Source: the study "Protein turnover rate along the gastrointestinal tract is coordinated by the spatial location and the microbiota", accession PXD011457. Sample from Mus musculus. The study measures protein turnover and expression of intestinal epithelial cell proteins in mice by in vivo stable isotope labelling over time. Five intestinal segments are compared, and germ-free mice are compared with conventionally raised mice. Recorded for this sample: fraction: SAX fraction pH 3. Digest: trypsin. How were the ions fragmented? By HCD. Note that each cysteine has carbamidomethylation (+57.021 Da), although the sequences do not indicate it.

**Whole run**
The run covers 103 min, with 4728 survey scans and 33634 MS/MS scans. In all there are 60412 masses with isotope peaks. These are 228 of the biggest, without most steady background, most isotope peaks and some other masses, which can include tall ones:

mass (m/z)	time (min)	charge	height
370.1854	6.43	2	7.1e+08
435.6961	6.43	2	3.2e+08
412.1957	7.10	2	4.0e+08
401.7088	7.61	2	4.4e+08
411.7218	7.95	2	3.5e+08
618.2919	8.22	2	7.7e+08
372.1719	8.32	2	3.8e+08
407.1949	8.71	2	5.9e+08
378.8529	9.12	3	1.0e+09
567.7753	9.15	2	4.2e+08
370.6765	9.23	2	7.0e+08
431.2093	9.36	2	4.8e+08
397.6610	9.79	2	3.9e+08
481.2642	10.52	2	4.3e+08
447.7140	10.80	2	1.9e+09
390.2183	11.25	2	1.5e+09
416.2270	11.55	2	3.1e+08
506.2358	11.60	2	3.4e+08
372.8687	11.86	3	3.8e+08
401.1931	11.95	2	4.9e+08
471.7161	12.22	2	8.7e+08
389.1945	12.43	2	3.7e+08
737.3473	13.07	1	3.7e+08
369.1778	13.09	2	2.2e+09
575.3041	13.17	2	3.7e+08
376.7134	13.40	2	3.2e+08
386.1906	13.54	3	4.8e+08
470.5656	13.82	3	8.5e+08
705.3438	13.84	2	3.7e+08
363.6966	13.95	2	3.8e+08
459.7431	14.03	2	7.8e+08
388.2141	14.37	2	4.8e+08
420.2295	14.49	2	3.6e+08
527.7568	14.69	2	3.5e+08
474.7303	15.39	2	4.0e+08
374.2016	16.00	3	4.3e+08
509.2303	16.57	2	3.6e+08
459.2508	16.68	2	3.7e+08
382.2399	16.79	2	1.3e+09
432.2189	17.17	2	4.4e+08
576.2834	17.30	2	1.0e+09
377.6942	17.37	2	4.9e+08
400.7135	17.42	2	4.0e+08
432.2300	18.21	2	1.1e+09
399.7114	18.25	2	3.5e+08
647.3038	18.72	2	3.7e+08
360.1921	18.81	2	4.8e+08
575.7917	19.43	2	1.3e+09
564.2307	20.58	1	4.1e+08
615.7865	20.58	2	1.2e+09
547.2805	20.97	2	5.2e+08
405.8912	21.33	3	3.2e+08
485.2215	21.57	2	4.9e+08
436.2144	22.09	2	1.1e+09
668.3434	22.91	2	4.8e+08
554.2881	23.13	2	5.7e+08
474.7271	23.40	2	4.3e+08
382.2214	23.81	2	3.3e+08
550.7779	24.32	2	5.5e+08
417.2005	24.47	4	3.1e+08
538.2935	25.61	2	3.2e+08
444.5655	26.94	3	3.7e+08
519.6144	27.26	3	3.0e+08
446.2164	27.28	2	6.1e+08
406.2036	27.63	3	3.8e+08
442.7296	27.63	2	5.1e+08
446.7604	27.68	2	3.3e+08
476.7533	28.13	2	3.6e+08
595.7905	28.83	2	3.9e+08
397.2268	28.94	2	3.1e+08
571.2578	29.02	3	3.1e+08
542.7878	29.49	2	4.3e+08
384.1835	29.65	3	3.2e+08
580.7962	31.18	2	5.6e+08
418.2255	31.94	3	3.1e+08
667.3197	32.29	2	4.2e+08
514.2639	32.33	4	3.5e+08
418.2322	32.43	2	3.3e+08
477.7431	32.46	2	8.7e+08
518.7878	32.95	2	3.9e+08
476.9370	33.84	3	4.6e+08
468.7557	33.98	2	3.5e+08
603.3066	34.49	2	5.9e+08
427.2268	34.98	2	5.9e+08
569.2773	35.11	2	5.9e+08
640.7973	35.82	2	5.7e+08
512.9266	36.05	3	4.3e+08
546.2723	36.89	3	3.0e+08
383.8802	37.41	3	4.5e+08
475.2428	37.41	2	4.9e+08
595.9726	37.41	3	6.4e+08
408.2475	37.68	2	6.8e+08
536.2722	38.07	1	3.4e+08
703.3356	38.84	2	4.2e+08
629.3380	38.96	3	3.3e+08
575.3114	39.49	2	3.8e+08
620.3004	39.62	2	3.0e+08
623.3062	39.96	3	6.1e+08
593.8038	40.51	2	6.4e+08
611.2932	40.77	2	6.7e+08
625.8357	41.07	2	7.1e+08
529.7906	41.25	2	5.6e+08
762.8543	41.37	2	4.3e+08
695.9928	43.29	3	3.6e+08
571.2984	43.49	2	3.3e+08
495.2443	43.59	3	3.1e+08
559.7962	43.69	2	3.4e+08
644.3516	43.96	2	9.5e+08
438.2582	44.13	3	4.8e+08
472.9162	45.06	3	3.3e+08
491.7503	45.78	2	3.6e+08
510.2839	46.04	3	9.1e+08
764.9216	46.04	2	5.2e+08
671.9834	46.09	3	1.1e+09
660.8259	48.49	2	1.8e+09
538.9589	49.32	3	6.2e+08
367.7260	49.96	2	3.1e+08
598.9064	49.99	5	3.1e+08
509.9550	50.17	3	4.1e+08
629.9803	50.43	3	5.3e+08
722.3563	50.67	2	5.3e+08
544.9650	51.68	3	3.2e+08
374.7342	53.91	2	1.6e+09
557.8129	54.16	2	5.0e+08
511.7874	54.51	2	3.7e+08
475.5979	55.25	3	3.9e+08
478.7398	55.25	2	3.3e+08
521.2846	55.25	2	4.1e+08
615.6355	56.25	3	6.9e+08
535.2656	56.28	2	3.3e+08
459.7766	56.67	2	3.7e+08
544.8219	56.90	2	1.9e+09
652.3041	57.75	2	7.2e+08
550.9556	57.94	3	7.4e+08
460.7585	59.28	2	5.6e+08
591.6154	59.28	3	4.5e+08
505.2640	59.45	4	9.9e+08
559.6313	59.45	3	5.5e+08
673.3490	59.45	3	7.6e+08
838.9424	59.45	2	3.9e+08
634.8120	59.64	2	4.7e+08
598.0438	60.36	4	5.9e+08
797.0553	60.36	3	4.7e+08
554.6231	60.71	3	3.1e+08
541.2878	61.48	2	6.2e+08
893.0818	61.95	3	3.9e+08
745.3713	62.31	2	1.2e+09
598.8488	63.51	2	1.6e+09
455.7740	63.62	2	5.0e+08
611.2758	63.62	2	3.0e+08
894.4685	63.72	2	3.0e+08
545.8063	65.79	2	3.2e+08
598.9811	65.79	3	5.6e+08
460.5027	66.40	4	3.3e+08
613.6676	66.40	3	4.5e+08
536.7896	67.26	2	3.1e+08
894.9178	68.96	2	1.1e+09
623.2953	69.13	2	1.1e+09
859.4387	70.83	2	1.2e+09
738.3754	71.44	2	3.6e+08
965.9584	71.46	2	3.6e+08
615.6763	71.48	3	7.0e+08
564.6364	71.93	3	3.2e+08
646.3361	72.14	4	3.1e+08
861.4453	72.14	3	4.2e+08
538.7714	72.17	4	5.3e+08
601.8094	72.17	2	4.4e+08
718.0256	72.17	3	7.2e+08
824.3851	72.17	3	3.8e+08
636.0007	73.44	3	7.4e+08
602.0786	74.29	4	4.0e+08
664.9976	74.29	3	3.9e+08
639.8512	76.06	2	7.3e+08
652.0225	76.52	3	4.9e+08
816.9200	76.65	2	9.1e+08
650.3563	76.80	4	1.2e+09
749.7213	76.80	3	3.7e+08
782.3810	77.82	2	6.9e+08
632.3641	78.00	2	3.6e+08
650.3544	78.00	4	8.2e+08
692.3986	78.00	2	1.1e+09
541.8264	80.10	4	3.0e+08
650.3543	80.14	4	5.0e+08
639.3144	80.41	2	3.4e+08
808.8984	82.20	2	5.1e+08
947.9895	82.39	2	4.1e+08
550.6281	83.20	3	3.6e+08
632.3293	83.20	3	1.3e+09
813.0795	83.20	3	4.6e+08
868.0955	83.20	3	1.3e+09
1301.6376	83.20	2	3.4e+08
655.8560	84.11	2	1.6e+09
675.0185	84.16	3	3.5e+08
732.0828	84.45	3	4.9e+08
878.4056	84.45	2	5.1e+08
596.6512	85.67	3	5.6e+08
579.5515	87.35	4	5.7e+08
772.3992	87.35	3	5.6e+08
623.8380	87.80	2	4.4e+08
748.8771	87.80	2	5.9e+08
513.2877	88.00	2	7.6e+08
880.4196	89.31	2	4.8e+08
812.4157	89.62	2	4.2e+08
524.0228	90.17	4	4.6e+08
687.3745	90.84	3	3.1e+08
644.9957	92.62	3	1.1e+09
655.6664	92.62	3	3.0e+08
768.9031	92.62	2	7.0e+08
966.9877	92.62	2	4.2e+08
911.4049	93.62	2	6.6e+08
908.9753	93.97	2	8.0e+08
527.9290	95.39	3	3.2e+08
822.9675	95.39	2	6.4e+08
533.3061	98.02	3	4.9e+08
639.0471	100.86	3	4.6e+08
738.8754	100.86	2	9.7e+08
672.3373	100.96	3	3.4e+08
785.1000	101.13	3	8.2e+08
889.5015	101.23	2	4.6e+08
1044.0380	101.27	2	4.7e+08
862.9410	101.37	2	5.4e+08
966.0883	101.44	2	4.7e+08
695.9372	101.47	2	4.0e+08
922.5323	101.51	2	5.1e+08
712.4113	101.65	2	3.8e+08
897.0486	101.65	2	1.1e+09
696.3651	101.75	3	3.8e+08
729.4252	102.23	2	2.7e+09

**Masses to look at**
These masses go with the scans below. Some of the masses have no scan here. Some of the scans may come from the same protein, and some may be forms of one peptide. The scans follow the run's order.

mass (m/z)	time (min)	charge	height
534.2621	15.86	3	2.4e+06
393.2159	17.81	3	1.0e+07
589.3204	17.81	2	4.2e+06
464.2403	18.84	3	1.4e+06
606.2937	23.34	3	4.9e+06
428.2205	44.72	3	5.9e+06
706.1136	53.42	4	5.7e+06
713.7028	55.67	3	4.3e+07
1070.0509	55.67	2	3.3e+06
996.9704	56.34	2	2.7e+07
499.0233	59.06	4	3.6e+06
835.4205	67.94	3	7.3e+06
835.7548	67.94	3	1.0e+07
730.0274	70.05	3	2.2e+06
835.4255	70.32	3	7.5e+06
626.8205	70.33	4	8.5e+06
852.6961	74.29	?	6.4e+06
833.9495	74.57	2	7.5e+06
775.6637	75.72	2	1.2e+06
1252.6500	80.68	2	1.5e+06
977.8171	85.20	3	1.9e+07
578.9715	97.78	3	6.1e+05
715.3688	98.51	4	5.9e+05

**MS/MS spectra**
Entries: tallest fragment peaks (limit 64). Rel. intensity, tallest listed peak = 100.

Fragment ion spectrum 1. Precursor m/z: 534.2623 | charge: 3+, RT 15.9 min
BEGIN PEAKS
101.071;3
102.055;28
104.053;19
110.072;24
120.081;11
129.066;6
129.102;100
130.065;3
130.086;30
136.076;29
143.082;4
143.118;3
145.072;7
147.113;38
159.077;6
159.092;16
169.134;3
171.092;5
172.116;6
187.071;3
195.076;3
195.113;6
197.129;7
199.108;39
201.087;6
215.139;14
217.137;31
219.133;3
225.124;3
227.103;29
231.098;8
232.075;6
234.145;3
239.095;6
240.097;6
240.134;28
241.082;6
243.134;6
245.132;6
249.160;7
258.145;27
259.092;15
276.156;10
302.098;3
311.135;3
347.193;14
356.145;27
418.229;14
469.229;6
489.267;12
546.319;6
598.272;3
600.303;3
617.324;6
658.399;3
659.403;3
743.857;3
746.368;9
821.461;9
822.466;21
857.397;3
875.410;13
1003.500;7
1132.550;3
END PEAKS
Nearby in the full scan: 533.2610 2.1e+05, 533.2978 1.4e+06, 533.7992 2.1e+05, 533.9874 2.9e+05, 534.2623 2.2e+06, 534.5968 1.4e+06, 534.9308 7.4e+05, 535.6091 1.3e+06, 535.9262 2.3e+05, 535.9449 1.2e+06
Annotation:
147.11: y1
276.16: y2
347.19: y3
418.23: y4
489.27: y5
617.32: y6
746.37: y7
875.41: y8
1003.50: y9
1132.55: y10
227.10: b2
356.15: b3
469.23: b4
598.27: b5
129.10: y1-H2O
130.09: y1-NH3
258.15: y2-H2O
600.30: y6-NH3
857.40: y8-H2O
199.11: a2
101.07: immonium Q
102.06: immonium E
Ranked matches: {"PEEIEKEEQAAAEK": "very strong"}

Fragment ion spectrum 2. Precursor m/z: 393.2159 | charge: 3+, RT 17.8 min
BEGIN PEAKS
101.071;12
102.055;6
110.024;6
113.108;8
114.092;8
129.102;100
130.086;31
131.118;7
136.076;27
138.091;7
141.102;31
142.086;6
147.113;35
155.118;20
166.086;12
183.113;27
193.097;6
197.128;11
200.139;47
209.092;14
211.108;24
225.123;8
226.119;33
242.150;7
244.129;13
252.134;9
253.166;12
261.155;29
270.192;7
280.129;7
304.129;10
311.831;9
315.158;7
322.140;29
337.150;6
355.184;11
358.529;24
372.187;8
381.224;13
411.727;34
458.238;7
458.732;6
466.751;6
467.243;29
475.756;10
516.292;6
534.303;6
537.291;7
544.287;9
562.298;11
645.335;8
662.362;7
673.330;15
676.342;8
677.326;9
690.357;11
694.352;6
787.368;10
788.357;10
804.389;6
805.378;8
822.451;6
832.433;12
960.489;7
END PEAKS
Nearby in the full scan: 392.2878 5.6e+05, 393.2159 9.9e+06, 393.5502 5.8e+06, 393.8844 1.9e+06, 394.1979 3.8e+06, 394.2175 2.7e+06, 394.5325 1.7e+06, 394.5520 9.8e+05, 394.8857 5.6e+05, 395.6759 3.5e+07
Annotation:
147.11: y1
261.16: y2
355.18: y5 2+
822.45: y6
411.73: y6 2+
475.76: y7 2+
129.10: y1-H2O
130.09: y1-NH3
244.13: y2-NH3
372.19: y3-H2O
466.75: y7-H2O 2+
467.24: y7-NH3 2+
211.11: b2-NH3
200.14: a2
562.30: int(LRYE)
101.07: immonium Q
102.06: immonium E
136.08: immonium Y
Ranked matches: {"NLQLRYENK": "very strong"}

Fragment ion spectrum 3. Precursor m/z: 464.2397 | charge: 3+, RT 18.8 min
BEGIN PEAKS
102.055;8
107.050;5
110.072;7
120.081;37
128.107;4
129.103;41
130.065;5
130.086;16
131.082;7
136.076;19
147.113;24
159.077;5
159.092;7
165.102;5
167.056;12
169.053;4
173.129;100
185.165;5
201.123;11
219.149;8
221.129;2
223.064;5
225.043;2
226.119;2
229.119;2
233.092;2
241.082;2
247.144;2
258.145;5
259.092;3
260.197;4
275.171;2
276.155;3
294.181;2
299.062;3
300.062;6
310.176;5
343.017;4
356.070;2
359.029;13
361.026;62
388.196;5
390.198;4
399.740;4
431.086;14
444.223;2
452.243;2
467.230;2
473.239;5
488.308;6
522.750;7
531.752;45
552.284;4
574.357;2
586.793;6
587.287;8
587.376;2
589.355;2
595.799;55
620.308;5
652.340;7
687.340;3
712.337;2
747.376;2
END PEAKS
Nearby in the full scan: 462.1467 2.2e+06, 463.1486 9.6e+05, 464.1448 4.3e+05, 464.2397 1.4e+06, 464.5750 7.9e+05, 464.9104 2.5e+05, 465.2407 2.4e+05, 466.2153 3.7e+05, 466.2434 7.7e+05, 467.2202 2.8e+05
Annotation:
147.11: y1
276.16: y2
747.38: y5
452.24: y6 2+
552.28: y8 2+
595.80: y9 2+
652.34: y10 2+
201.12: b2
129.10: y1-H2O
130.09: y1-NH3
258.15: y2-H2O
444.22: y3-H2O
586.79: y9-H2O 2+
587.29: y9-NH3 2+
173.13: a2
102.06: immonium E
159.09: immonium W
Ranked matches: {"SLSAERERWEK": "very strong"}

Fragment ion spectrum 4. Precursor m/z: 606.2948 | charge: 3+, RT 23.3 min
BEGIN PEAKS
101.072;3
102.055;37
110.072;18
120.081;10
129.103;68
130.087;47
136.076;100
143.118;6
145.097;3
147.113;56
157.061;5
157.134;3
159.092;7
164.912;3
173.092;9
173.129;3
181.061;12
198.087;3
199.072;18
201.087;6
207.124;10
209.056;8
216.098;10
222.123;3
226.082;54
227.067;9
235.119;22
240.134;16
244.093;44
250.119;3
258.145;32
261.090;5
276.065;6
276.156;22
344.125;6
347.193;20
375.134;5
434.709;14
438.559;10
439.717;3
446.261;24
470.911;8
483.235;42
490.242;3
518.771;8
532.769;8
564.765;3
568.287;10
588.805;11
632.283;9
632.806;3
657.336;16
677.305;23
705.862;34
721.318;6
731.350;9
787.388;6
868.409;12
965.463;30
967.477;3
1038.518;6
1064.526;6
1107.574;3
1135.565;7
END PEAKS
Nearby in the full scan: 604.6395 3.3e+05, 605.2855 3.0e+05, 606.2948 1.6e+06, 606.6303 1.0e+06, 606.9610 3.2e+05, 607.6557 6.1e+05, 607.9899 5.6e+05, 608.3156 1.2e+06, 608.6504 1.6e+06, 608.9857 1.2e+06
Annotation:
147.11: y1
276.16: y2
347.19: y3
446.26: y4
721.32: y6
588.81: y10 2+
657.34: y11 2+
705.86: y12 2+
470.91: y12 3+
787.39: y13 2+
244.09: b2
129.10: y1-H2O
130.09: y1-NH3
258.15: y2-H2O
226.08: b2-H2O
227.07: b2-NH3
439.72: b7-H2O 2+
490.24: b8-H2O 2+
677.31: b11-H2O 2+
102.06: a1
216.10: a2
173.09: int(AE-CO)
201.09: int(AE)
207.12: int(PH-CO)
235.12: int(PH)
276.07: int(CD)
375.13: int(VCD)
110.07: immonium H
136.08: immonium Y
Ranked matches: {"ENYPHVRTVCDVAEK": "very strong"}

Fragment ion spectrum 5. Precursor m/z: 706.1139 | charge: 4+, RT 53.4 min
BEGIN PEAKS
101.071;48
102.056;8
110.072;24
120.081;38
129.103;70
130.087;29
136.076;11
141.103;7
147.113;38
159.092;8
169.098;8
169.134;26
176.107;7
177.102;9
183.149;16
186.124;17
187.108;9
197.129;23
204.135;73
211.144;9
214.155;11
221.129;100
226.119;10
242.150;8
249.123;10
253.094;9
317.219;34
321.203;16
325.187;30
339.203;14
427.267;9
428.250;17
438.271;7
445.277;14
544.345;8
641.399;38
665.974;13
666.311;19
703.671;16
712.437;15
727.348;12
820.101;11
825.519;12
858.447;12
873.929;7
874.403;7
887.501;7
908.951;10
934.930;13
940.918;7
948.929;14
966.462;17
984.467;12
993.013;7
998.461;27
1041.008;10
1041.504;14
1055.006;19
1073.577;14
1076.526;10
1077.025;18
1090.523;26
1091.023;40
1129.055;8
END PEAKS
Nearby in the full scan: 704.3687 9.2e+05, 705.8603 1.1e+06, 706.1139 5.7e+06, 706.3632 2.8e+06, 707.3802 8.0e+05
Annotation:
147.11: y1
204.14: y2
317.22: y3
445.28: y4
544.35: y5
641.40: y6
321.20: y6 2+
712.44: y7
825.52: y8
249.12: b2
948.93: b15 2+
998.46: b16 2+
665.97: b16 3+
1055.01: b17 2+
703.67: b17 3+
1090.52: b18 2+
727.35: b18 3+
129.10: y1-H2O
130.09: y1-NH3
186.12: y2-H2O
187.11: y2-NH3
427.27: y4-H2O
428.25: y4-NH3
221.13: a2
141.10: int(AP-CO)
169.10: int(AP)
169.13: int(PV-CO)
197.13: int(PV)
214.16: int(QL-CO)
242.15: int(QL)
253.09: int(DH)
325.19: int(PVQ)
438.27: int(PVQL)
101.07: immonium Q
102.06: immonium E
110.07: immonium H
120.08: immonium F
136.08: immonium Y
666.31: b16 3+ iso1
1091.02: b18 2+ iso1
Ranked matches: {"TFDHYCEYRRTPNGVVLAPVQLGK isolated at M+1": "strong"}

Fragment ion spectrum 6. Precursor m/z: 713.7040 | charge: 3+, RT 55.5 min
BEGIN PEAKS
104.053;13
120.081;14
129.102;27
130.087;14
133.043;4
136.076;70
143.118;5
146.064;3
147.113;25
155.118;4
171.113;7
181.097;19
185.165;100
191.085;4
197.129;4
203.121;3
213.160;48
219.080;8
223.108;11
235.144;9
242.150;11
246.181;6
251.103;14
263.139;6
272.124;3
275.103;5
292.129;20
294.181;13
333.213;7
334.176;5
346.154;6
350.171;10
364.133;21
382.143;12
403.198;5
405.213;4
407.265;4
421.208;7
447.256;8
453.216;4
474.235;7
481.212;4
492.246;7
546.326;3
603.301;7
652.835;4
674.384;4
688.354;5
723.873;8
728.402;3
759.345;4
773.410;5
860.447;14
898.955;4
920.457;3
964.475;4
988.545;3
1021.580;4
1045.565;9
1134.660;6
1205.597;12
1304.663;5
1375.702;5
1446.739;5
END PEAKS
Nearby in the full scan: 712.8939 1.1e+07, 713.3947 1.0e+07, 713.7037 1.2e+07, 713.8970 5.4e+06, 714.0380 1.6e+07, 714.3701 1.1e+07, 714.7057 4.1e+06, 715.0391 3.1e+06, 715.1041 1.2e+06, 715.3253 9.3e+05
Annotation:
147.11: y1
246.18: y2
333.21: y3
447.26: y4
546.33: y5
674.38: y6
860.45: y8
988.55: y9
1045.57: y10
1205.60: y11
603.30: y11 2+
1304.66: y12
652.84: y12 2+
1375.70: y13
688.35: y13 2+
1446.74: y14
723.87: y14 2+
773.41: y15 2+
213.16: b2
129.10: y1-H2O
130.09: y1-NH3
185.17: a2
143.12: int(VA-CO)
171.11: int(VA)
191.09: int(MS-CO)
219.08: int(MS)
223.11: int(SY-CO)
235.14: int(YV-CO)
242.15: int(VAA)
251.10: int(SY)
263.14: int(YV)
334.18: int(YVA)
346.15: int(CGK)
350.17: int(SYV)
364.13: int(MSY-H2O)
382.14: int(MSY)
405.21: int(YVAA)
421.21: int(SYVA)
481.21: int(VMSY)
104.05: immonium M
133.04: immonium C(cam)
136.08: immonium Y
Ranked matches: {"LVMSYVAAVCGKGEQVNSVK": "very strong"}

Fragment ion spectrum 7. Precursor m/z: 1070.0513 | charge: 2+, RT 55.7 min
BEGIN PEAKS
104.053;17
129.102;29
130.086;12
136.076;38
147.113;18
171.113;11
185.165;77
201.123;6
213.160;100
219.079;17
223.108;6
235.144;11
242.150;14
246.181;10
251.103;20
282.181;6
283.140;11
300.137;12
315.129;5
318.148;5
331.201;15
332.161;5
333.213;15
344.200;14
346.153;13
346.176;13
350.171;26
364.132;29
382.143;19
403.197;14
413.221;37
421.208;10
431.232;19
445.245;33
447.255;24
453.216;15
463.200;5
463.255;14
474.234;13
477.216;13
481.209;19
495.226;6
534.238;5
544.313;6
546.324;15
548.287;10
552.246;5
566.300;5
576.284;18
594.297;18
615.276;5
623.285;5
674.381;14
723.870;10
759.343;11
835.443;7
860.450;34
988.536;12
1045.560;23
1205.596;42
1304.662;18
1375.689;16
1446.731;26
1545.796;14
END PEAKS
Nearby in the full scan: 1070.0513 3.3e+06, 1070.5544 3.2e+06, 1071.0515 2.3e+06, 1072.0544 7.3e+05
The same neutral mass as scan 6, in a different charge state and at about the same time. Recurring here: that scan's y8, y9, y10, y11, y12, y13, y14 and y14 2+.
Annotation:
147.11: y1
246.18: y2
333.21: y3
447.26: y4
546.32: y5
674.38: y6
860.45: y8
988.54: y9
1045.56: y10
1205.60: y11
1304.66: y12
1375.69: y13
1446.73: y14
723.87: y14 2+
1545.80: y15
213.16: b2
344.20: b3
431.23: b4
594.30: b5
835.44: b8
129.10: y1-H2O
130.09: y1-NH3
413.22: b4-H2O
576.28: b5-H2O
185.17: a2
566.30: a5
171.11: int(VA)
219.08: int(MS)
223.11: int(SY-CO)
242.15: int(VAA)
251.10: int(SY)
300.14: int(VMS-H2O)
315.13: int(GEQ)
318.15: int(VMS)
332.16: int(SYV-H2O)
346.15: int(CGK)
350.17: int(SYV)
364.13: int(MSY-H2O)
382.14: int(MSY)
421.21: int(SYVA)
481.21: int(VMSY)
104.05: immonium M
136.08: immonium Y
Ranked matches: {"LVMSYVAAVCGKGEQVNSVK": "very strong"}

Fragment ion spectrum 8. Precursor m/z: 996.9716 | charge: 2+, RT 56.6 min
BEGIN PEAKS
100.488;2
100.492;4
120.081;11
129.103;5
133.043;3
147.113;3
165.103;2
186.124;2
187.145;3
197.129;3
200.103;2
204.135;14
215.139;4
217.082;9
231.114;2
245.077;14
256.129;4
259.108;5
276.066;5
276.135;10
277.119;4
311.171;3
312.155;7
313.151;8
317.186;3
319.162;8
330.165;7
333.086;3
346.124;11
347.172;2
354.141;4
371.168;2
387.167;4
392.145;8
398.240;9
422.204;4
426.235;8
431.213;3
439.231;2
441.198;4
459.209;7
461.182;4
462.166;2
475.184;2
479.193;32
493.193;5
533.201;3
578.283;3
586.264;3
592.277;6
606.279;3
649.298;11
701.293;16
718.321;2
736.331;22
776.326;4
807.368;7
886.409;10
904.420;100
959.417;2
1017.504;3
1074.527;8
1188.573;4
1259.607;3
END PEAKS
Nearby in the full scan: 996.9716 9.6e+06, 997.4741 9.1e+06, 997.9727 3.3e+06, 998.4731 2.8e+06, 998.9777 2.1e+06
Annotation:
147.11: y1
204.14: y2
319.16: y3
479.19: y4
592.28: y5
649.30: y6
736.33: y7
807.37: y8
904.42: y9
1017.50: y10
1074.53: y11
1188.57: y12
1259.61: y13
215.14: b2
330.17: b3
459.21: b4
606.28: b5
129.10: y1-H2O
186.12: y2-H2O
461.18: y4-H2O
462.17: y4-NH3
718.32: y7-H2O
886.41: y9-H2O
197.13: b2-H2O
312.16: b3-H2O
441.20: b4-H2O
959.42: b9-NH3
187.15: a2
431.21: a4
578.28: a5
200.10: int(QA)
217.08: int(TD)
245.08: int(DE)
256.13: int(PAS)
259.11: int(EF-H2O)
276.07: int(CD)
276.14: int(FQ)
277.12: int(EF)
313.15: int(PASG)
333.09: int(CDG)
346.12: int(TDE)
347.17: int(FQA)
371.17: int(QANG)
392.15: int(DEF)
426.24: int(PASGI)
493.19: int(TDEF)
586.26: int(PASGIC)
120.08: immonium F
133.04: immonium C(cam)
Ranked matches: {"LTDEFQANGIPASGICDGK": "very strong"}

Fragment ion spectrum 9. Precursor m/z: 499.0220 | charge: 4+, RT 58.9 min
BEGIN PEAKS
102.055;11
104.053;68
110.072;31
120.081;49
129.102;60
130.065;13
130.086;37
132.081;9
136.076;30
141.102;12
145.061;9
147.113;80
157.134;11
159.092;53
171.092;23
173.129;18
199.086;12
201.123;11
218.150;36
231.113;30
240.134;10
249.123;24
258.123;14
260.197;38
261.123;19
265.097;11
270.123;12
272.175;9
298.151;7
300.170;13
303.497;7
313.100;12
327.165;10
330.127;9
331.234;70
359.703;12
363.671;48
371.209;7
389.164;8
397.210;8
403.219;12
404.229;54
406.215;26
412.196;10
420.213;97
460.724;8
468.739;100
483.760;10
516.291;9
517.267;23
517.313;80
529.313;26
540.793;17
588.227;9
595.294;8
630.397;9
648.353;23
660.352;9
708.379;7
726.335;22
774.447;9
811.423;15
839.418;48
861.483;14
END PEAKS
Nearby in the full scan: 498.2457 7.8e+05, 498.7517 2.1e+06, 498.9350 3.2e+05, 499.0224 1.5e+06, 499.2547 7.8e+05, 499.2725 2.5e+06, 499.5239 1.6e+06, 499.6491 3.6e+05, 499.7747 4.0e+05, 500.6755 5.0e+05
Annotation:
147.11: y1
218.15: y2
404.23: y3
517.31: y4
630.40: y5
774.45: y7
861.48: y8
726.34: b6
363.67: b6 2+
839.42: b7
420.21: b7 2+
468.74: b8 2+
517.27: b9 2+
129.10: y1-H2O
130.09: y1-NH3
201.12: y2-NH3
811.42: a7
145.06: int(SG)
258.12: int(WA)
272.18: int(IW-CO)
300.17: int(IW)
371.21: int(IWA)
104.05: immonium M
110.07: immonium H
159.09: immonium W
Ranked matches: {"MSHVRDLPPVSGSIIWAK": "very strong"}

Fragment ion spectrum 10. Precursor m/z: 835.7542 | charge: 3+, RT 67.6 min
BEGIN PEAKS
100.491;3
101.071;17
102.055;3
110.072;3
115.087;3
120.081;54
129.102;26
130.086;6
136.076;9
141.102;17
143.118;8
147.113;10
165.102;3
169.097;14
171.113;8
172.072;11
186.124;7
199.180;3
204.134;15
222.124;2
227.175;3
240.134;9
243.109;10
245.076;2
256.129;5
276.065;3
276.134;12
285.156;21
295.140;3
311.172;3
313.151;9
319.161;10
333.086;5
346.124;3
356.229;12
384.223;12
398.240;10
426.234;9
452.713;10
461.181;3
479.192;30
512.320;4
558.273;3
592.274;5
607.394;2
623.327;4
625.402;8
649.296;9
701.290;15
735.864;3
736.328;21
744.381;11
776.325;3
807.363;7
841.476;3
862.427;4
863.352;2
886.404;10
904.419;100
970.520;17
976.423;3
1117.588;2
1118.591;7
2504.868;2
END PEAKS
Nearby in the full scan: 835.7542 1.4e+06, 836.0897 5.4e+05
Annotation:
147.11: y1
204.13: y2
319.16: y3
479.19: y4
592.27: y5
649.30: y6
736.33: y7
807.36: y8
904.42: y9
452.71: y9 2+
171.11: b2
285.16: b3
384.22: b4
512.32: b5
625.40: b6
841.48: b8
970.52: b9
1117.59: b10
623.33: b11 2+
744.38: b14 2+
129.10: y1-H2O
130.09: y1-NH3
186.12: y2-H2O
461.18: y4-H2O
886.40: y9-H2O
607.39: b6-H2O
735.86: b14-NH3 2+
143.12: a2
356.23: a4
141.10: int(PA-CO)
169.10: int(PA)
172.07: int(GN)
243.11: int(ANG)
245.08: int(DE)
256.13: int(PAS)
276.07: int(CD)
276.13: int(FQ)
313.15: int(PASG)
333.09: int(CDG)
346.12: int(TDE)
426.23: int(PASGI)
101.07: immonium Q
102.06: immonium E
120.08: immonium F
1118.59: b10 iso1
Ranked matches: {"LGNVKLTDEFQANGIPASGICDGK isolated at M+1": "very strong"}

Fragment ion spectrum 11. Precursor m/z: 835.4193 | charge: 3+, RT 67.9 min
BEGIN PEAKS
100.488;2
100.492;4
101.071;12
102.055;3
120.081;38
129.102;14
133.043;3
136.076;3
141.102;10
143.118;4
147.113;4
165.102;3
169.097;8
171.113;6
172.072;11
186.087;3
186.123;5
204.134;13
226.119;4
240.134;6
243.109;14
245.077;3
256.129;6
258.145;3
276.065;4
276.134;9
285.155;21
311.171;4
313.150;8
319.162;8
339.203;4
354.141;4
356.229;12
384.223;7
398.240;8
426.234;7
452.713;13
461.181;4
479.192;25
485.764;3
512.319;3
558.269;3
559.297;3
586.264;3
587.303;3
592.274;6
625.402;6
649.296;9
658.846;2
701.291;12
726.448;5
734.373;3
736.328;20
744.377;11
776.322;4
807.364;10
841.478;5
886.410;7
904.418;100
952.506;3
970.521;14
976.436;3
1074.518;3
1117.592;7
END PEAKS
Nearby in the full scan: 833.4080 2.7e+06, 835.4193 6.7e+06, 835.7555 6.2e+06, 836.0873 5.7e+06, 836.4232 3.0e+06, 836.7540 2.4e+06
Compared with scan 8, this peptide measures about 511.31 Da heavier. Shared peaks include scan 8's y3, y4, y5, y6, y7, y8, y9 and y11. Shifted by that mass: that scan's b2 to 726.45 (b7 here), b3 to 841.48 (b8 here), b4 to 970.52 (b9 here), b5 to 1117.59 (b10 here).
Annotation:
147.11: y1
204.13: y2
319.16: y3
479.19: y4
592.27: y5
649.30: y6
736.33: y7
807.36: y8
904.42: y9
452.71: y9 2+
1074.52: y11
171.11: b2
285.16: b3
384.22: b4
512.32: b5
625.40: b6
726.45: b7
841.48: b8
970.52: b9
485.76: b9 2+
1117.59: b10
559.30: b10 2+
658.85: b12 2+
744.38: b14 2+
129.10: y1-H2O
186.12: y2-H2O
461.18: y4-H2O
886.41: y9-H2O
952.51: b9-H2O
143.12: a2
356.23: a4
141.10: int(PA-CO)
169.10: int(PA)
172.07: int(GN)
186.09: int(AN)
240.13: int(SGI-H2O)
243.11: int(ANG)
245.08: int(DE)
256.13: int(PAS)
258.15: int(SGI)
276.07: int(CD)
276.13: int(FQ)
313.15: int(PASG)
339.20: int(GIPA)
426.23: int(PASGI)
586.26: int(PASGIC)
101.07: immonium Q
102.06: immonium E
120.08: immonium F
133.04: immonium C(cam)
Ranked matches: {"LGNVKLTDEFQANGIPASGICDGK": "very strong"}

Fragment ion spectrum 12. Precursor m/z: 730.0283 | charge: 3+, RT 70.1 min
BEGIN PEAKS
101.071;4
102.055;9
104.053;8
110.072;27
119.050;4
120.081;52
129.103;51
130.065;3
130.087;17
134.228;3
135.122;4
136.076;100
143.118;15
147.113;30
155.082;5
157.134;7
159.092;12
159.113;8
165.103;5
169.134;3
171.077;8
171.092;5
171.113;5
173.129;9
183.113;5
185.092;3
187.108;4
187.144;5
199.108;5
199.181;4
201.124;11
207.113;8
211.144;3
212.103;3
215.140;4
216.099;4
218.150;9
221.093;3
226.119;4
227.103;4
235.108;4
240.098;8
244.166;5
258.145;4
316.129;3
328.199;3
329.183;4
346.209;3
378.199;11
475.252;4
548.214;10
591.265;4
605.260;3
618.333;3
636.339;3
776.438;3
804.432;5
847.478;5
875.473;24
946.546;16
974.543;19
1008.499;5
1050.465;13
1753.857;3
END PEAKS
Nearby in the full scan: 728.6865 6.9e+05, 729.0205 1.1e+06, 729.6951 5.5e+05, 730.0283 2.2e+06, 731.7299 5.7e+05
Annotation:
147.11: y1
218.15: y2
346.21: y3
475.25: y4
1050.47: y10
235.11: b2
618.33: b5
804.43: b7
875.47: b8
974.54: b9
129.10: y1-H2O
130.09: y1-NH3
201.12: y2-NH3
328.20: y3-H2O
329.18: y3-NH3
207.11: a2
776.44: a7
847.48: a8
946.55: a9
143.12: int(VA-CO)
159.11: int(SV-CO)
171.11: int(VA)
187.11: int(SV)
221.09: int(YG)
258.15: int(SVA)
316.13: int(WE)
101.07: immonium Q
102.06: immonium E
104.05: immonium M
136.08: immonium Y
159.09: immonium W
Ranked matches: {"AYNLRSVAVYGGGSMWEQAK isolated at M+1": "very strong"}

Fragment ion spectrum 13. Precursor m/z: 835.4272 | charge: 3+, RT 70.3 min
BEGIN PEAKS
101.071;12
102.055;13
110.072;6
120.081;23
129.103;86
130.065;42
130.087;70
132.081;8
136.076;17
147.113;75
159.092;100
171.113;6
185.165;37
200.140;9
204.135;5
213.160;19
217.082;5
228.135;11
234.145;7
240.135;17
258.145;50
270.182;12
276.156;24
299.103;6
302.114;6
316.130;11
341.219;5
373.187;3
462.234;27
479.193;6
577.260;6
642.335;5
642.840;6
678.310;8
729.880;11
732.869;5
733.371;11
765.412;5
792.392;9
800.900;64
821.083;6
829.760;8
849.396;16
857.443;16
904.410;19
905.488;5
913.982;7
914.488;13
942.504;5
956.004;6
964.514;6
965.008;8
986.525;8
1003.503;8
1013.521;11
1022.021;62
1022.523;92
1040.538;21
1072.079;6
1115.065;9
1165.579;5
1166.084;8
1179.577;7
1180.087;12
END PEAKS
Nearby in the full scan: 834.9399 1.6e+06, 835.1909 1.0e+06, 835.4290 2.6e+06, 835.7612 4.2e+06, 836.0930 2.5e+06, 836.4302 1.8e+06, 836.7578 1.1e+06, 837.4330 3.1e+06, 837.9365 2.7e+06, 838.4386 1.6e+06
Annotation:
147.11: y1
276.16: y2
462.23: y3
577.26: y4
678.31: y5
732.87: y12 2+
213.16: b2
341.22: b3
1040.54: b9
642.34: b11 2+
800.90: b14 2+
857.44: b15 2+
913.98: b16 2+
964.51: b17 2+
1022.02: b18 2+
1115.07: b19 2+
1179.58: b20 2+
129.10: y1-H2O
130.09: y1-NH3
258.15: y2-H2O
1022.52: b9-H2O
792.39: b14-NH3 2+
956.00: b17-NH3 2+
185.17: a2
171.11: int(AV)
200.14: int(VQ-CO)
217.08: int(ES)
228.14: int(VQ)
302.11: int(DW)
316.13: int(WE)
101.07: immonium Q
102.06: immonium E
159.09: immonium W
642.84: b11 2+ iso1
914.49: b16 2+ iso1
965.01: b17 2+ iso1
1180.09: b20 2+ iso1
Ranked matches: {"IVQEDRAVESRTTDLLTDWEK": "very strong"}

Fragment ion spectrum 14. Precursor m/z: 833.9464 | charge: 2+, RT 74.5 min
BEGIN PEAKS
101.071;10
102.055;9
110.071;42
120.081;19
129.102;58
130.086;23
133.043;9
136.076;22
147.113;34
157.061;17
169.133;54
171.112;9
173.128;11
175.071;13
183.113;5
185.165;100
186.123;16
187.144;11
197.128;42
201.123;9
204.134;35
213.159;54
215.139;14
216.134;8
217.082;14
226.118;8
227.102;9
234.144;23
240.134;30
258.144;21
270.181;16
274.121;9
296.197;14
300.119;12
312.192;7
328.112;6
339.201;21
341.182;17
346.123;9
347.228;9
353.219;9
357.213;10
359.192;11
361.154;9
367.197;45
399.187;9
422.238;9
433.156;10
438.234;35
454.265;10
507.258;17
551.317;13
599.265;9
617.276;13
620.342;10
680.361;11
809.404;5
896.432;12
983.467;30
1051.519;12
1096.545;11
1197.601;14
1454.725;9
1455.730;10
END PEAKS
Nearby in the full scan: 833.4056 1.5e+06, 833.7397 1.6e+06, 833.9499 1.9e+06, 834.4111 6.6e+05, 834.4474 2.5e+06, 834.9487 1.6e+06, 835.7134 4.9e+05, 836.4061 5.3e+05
Annotation:
147.11: y1
204.13: y2
367.20: y3
438.23: y4
551.32: y5
680.36: y6
809.40: y7
896.43: y8
983.47: y9
1096.55: y10
1197.60: y11
1454.73: y14
213.16: b2
270.18: b3
357.21: b4
129.10: y1-H2O
130.09: y1-NH3
186.12: y2-H2O
339.20: b4-H2O
185.17: a2
157.06: int(SS-H2O)
171.11: int(LG)
173.13: int(SL-CO)
175.07: int(SS)
183.11: int(SL-H2O)
187.14: int(LT-CO)
197.13: int(LT-H2O)
201.12: int(SL)
215.14: int(LT)
217.08: int(SE)
240.13: int(LGS-H2O)
258.14: int(LGS)
328.11: int(SEE-H2O)
346.12: int(SEE)
359.19: int(GSLT)
433.16: int(SSEE)
102.06: immonium E
136.08: immonium Y
1455.73: y14 iso1
Ranked matches: {"VLGSLTLSSEELAYGK": "very strong"}
Looks chimeric with: SDPVVSYRETVSEESNVLCLSK, 3+, precursor 833.41. Ions: y2 234.14, b3 300.12, y3 347.23, b4 399.19, y4 507.26, y5 620.34

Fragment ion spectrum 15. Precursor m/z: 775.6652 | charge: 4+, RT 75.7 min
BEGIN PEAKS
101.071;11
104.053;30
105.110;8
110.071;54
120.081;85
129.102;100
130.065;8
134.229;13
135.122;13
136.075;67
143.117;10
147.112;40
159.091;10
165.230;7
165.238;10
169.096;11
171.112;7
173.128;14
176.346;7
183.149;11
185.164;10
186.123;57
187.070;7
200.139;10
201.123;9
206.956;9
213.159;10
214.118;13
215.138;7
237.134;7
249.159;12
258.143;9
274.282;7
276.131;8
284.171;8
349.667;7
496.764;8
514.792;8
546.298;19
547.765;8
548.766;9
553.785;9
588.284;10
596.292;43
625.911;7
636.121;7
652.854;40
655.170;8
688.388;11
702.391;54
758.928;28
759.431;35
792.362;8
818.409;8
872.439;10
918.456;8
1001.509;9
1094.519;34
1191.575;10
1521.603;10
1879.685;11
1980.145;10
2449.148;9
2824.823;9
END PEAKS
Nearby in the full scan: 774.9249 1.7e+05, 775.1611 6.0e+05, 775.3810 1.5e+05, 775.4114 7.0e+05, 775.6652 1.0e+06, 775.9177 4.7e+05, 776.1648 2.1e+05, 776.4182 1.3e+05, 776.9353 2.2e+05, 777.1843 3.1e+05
Annotation:
147.11: y1
1094.52: y8
547.77: y8 2+
1191.58: y9
596.29: y9 2+
214.12: b2
652.85: b11 2+
702.39: b12 2+
758.93: b13 2+
129.10: y1-H2O
186.12: a2
101.07: immonium Q
110.07: immonium H
136.08: immonium Y
759.43: b13 2+ iso1
Ranked matches: {"NVVHELRITNQVIYLNPPIEECRYK isolated at M+2": "strong"}

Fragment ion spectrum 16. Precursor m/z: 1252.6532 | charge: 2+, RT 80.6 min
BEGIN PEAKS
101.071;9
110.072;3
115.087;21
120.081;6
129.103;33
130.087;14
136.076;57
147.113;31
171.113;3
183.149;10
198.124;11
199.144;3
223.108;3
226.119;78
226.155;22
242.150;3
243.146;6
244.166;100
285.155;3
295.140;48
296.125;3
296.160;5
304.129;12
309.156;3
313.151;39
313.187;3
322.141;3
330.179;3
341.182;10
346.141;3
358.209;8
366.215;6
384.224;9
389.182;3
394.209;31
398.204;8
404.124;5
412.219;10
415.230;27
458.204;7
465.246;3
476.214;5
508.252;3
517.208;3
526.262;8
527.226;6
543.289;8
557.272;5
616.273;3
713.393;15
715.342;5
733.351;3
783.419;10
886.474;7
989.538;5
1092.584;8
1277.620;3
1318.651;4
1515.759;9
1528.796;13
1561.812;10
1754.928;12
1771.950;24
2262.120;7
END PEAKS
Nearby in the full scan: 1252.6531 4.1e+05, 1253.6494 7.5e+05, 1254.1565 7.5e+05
Annotation:
147.11: y1
244.17: y2
358.21: y3
415.23: y4
543.29: y5
713.39: y7
989.54: y9
1561.81: y14
1771.95: y16
886.47: y16 2+
322.14: b3
733.35: b7
1515.76: b14
129.10: y1-H2O
130.09: y1-NH3
226.16: y2-H2O
341.18: y3-NH3
398.20: y4-NH3
526.26: y5-NH3
1754.93: y16-NH3
304.13: b3-H2O
616.27: b6-H2O
715.34: b7-H2O
171.11: int(IG)
198.12: int(PQ-CO)
226.12: int(PQ)
242.15: int(LQ)
295.14: int(PQS-H2O)
313.15: int(PQS)
389.18: int(YPQ)
412.22: int(PQSV)
476.21: int(SYPQ)
101.07: immonium Q
120.08: immonium F
136.08: immonium Y
Ranked matches: {"ASYPQSVPIPFRGDYIGLQGNPK": "strong"}

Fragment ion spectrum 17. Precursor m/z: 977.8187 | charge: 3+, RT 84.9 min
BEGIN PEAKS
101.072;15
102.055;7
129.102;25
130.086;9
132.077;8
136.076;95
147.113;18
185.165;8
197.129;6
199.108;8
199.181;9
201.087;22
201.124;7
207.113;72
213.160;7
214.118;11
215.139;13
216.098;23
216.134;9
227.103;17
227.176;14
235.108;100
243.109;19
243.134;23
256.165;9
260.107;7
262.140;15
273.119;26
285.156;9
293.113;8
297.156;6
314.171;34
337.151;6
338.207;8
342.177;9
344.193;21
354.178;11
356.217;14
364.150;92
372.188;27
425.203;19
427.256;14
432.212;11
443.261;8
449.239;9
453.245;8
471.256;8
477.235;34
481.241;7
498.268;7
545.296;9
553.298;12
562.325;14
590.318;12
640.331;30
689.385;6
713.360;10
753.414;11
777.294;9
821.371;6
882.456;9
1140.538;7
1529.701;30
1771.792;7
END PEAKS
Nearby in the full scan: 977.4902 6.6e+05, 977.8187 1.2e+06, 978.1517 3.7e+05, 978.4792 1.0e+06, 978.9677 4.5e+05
Annotation: -
Ranked matches: unassigned

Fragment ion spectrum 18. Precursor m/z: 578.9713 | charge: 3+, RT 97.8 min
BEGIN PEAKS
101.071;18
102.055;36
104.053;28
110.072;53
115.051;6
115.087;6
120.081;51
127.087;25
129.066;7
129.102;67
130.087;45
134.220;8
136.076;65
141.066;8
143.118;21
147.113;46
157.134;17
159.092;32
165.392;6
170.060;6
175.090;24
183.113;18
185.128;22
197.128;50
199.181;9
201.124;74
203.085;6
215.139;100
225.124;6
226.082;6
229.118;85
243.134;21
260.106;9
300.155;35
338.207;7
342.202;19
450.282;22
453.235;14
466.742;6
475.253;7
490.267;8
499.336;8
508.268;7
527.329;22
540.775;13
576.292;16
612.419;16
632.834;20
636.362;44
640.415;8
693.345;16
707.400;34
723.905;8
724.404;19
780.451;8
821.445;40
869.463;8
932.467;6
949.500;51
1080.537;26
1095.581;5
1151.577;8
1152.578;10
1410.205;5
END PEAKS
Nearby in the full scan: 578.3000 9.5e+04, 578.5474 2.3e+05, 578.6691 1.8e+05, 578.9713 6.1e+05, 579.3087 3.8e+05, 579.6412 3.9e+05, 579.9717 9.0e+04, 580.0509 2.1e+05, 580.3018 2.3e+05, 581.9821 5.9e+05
Annotation:
147.11: y1
450.28: y3
636.36: y4
707.40: y5
821.45: y6
949.50: y7
475.25: y7 2+
1080.54: y8
540.78: y8 2+
1151.58: y9
576.29: y9 2+
632.83: y10 2+
243.13: b2
129.10: y1-H2O
130.09: y1-NH3
932.47: y7-NH3
466.74: y7-NH3 2+
225.12: b2-H2O
338.21: b3-H2O
453.24: b4-H2O
102.06: a1
215.14: a2
157.13: int(LA-CO)
175.09: int(AM-CO)
185.13: int(LA)
201.12: int(LD-CO)
203.09: int(AM)
229.12: int(LD)
260.11: int(MQ)
300.16: int(DLA)
342.20: int(LLD)
101.07: immonium Q
104.05: immonium M
120.08: immonium F
159.09: immonium W
1152.58: y9 iso1
Ranked matches: {"ELLDLAMQNAWFRK": "very strong"}

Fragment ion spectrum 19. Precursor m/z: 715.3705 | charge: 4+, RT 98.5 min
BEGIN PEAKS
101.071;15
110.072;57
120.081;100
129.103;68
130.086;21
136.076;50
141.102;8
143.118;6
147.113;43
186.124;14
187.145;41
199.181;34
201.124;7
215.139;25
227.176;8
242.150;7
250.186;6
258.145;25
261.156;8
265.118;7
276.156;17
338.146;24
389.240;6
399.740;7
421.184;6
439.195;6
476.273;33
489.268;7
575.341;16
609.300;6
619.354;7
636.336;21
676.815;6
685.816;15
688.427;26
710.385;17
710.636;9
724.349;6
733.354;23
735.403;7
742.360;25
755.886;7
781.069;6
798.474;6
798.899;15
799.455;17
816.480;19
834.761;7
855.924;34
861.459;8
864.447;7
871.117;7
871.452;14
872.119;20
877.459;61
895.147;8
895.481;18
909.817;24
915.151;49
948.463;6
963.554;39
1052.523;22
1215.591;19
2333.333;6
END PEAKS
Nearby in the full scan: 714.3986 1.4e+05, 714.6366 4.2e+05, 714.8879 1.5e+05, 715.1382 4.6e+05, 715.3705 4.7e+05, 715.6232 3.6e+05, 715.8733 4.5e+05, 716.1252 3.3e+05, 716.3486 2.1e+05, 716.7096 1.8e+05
Annotation:
147.11: y1
276.16: y2
389.24: y3
476.27: y4
575.34: y5
688.43: y6
816.48: y7
963.55: y8
338.15: b3
439.20: b4
685.82: b13 2+
742.36: b14 2+
798.90: b15 2+
855.92: b16 2+
948.46: b18 2+
724.35: b20 3+
129.10: y1-H2O
130.09: y1-NH3
258.15: y2-H2O
798.47: y7-H2O
799.46: y7-NH3
399.74: y7-H2O 2+
421.18: b4-H2O
676.82: b13-H2O 2+
733.35: b14-H2O 2+
187.15: int(TI-CO)
199.18: int(LI-CO)
201.12: int(IS)
215.14: int(TI)
227.18: int(LI)
242.15: int(QL)
101.07: immonium Q
110.07: immonium H
120.08: immonium F
Ranked matches: {"EAHTTISSNDRASLINNAFQLVSIEK": "very strong"}

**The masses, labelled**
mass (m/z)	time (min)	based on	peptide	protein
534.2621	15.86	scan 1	PEEIEKEEQAAAEK	Rpsa
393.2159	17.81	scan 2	NLQLRYENK	Myo1a
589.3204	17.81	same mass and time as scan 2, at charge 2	NLQLRYENK	Myo1a
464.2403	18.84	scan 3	SLSAERERWEK	Dync1h1
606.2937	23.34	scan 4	ENYPHVRTVCDVAEK	Plin3
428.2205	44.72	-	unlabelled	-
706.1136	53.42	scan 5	TFDHYCEYRRTPNGVVLAPVQLGK isolated at M+1	Dync1h1
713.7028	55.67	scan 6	LVMSYVAAVCGKGEQVNSVK	Myo1a
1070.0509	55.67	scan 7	LVMSYVAAVCGKGEQVNSVK	Myo1a
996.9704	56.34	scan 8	LTDEFQANGIPASGICDGK	Myo1a
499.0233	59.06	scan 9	MSHVRDLPPVSGSIIWAK	Dync1h1
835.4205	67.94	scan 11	LGNVKLTDEFQANGIPASGICDGK	Myo1a
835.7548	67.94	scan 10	LGNVKLTDEFQANGIPASGICDGK isolated at M+1	Myo1a
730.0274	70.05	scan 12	AYNLRSVAVYGGGSMWEQAK isolated at M+1	Ddx42
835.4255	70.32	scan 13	IVQEDRAVESRTTDLLTDWEK	Dync1h1
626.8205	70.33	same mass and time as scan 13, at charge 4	IVQEDRAVESRTTDLLTDWEK	Dync1h1
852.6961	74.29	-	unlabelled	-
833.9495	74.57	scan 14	VLGSLTLSSEELAYGK	Myo1a
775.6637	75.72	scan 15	NVVHELRITNQVIYLNPPIEECRYK isolated at M+2	Dync1h1
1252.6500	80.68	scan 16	ASYPQSVPIPFRGDYIGLQGNPK	Myo1a
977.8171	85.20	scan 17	unlabelled	-
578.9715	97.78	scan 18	ELLDLAMQNAWFRK	Ddx42
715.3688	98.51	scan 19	EAHTTISSNDRASLINNAFQLVSIEK	Erap1

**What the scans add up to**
- Scans 2, 6, 7, 8, 10, 11, 14 and 16: 6 peptides of Unconventional myosin-Ia (Myo1a, O88329). These scans cover residues 27-35, 113-132, 274-297, 660-675 and 859-881 of its 1043 residues.
- Scans 3, 5, 9, 13 and 15: 5 peptides of Cytoplasmic dynein 1 heavy chain 1 (Dync1h1, Q9JHU4). These scans cover residues 633-650, 955-979, 1241-1261, 2632-2655 and 3479-3489 of its 4644 residues.
- Scans 12 and 18: 2 peptides of ATP-dependent RNA helicase DDX42 (Ddx42, Q810A7). These scans cover residues 352-371 and 627-640 of its 929 residues.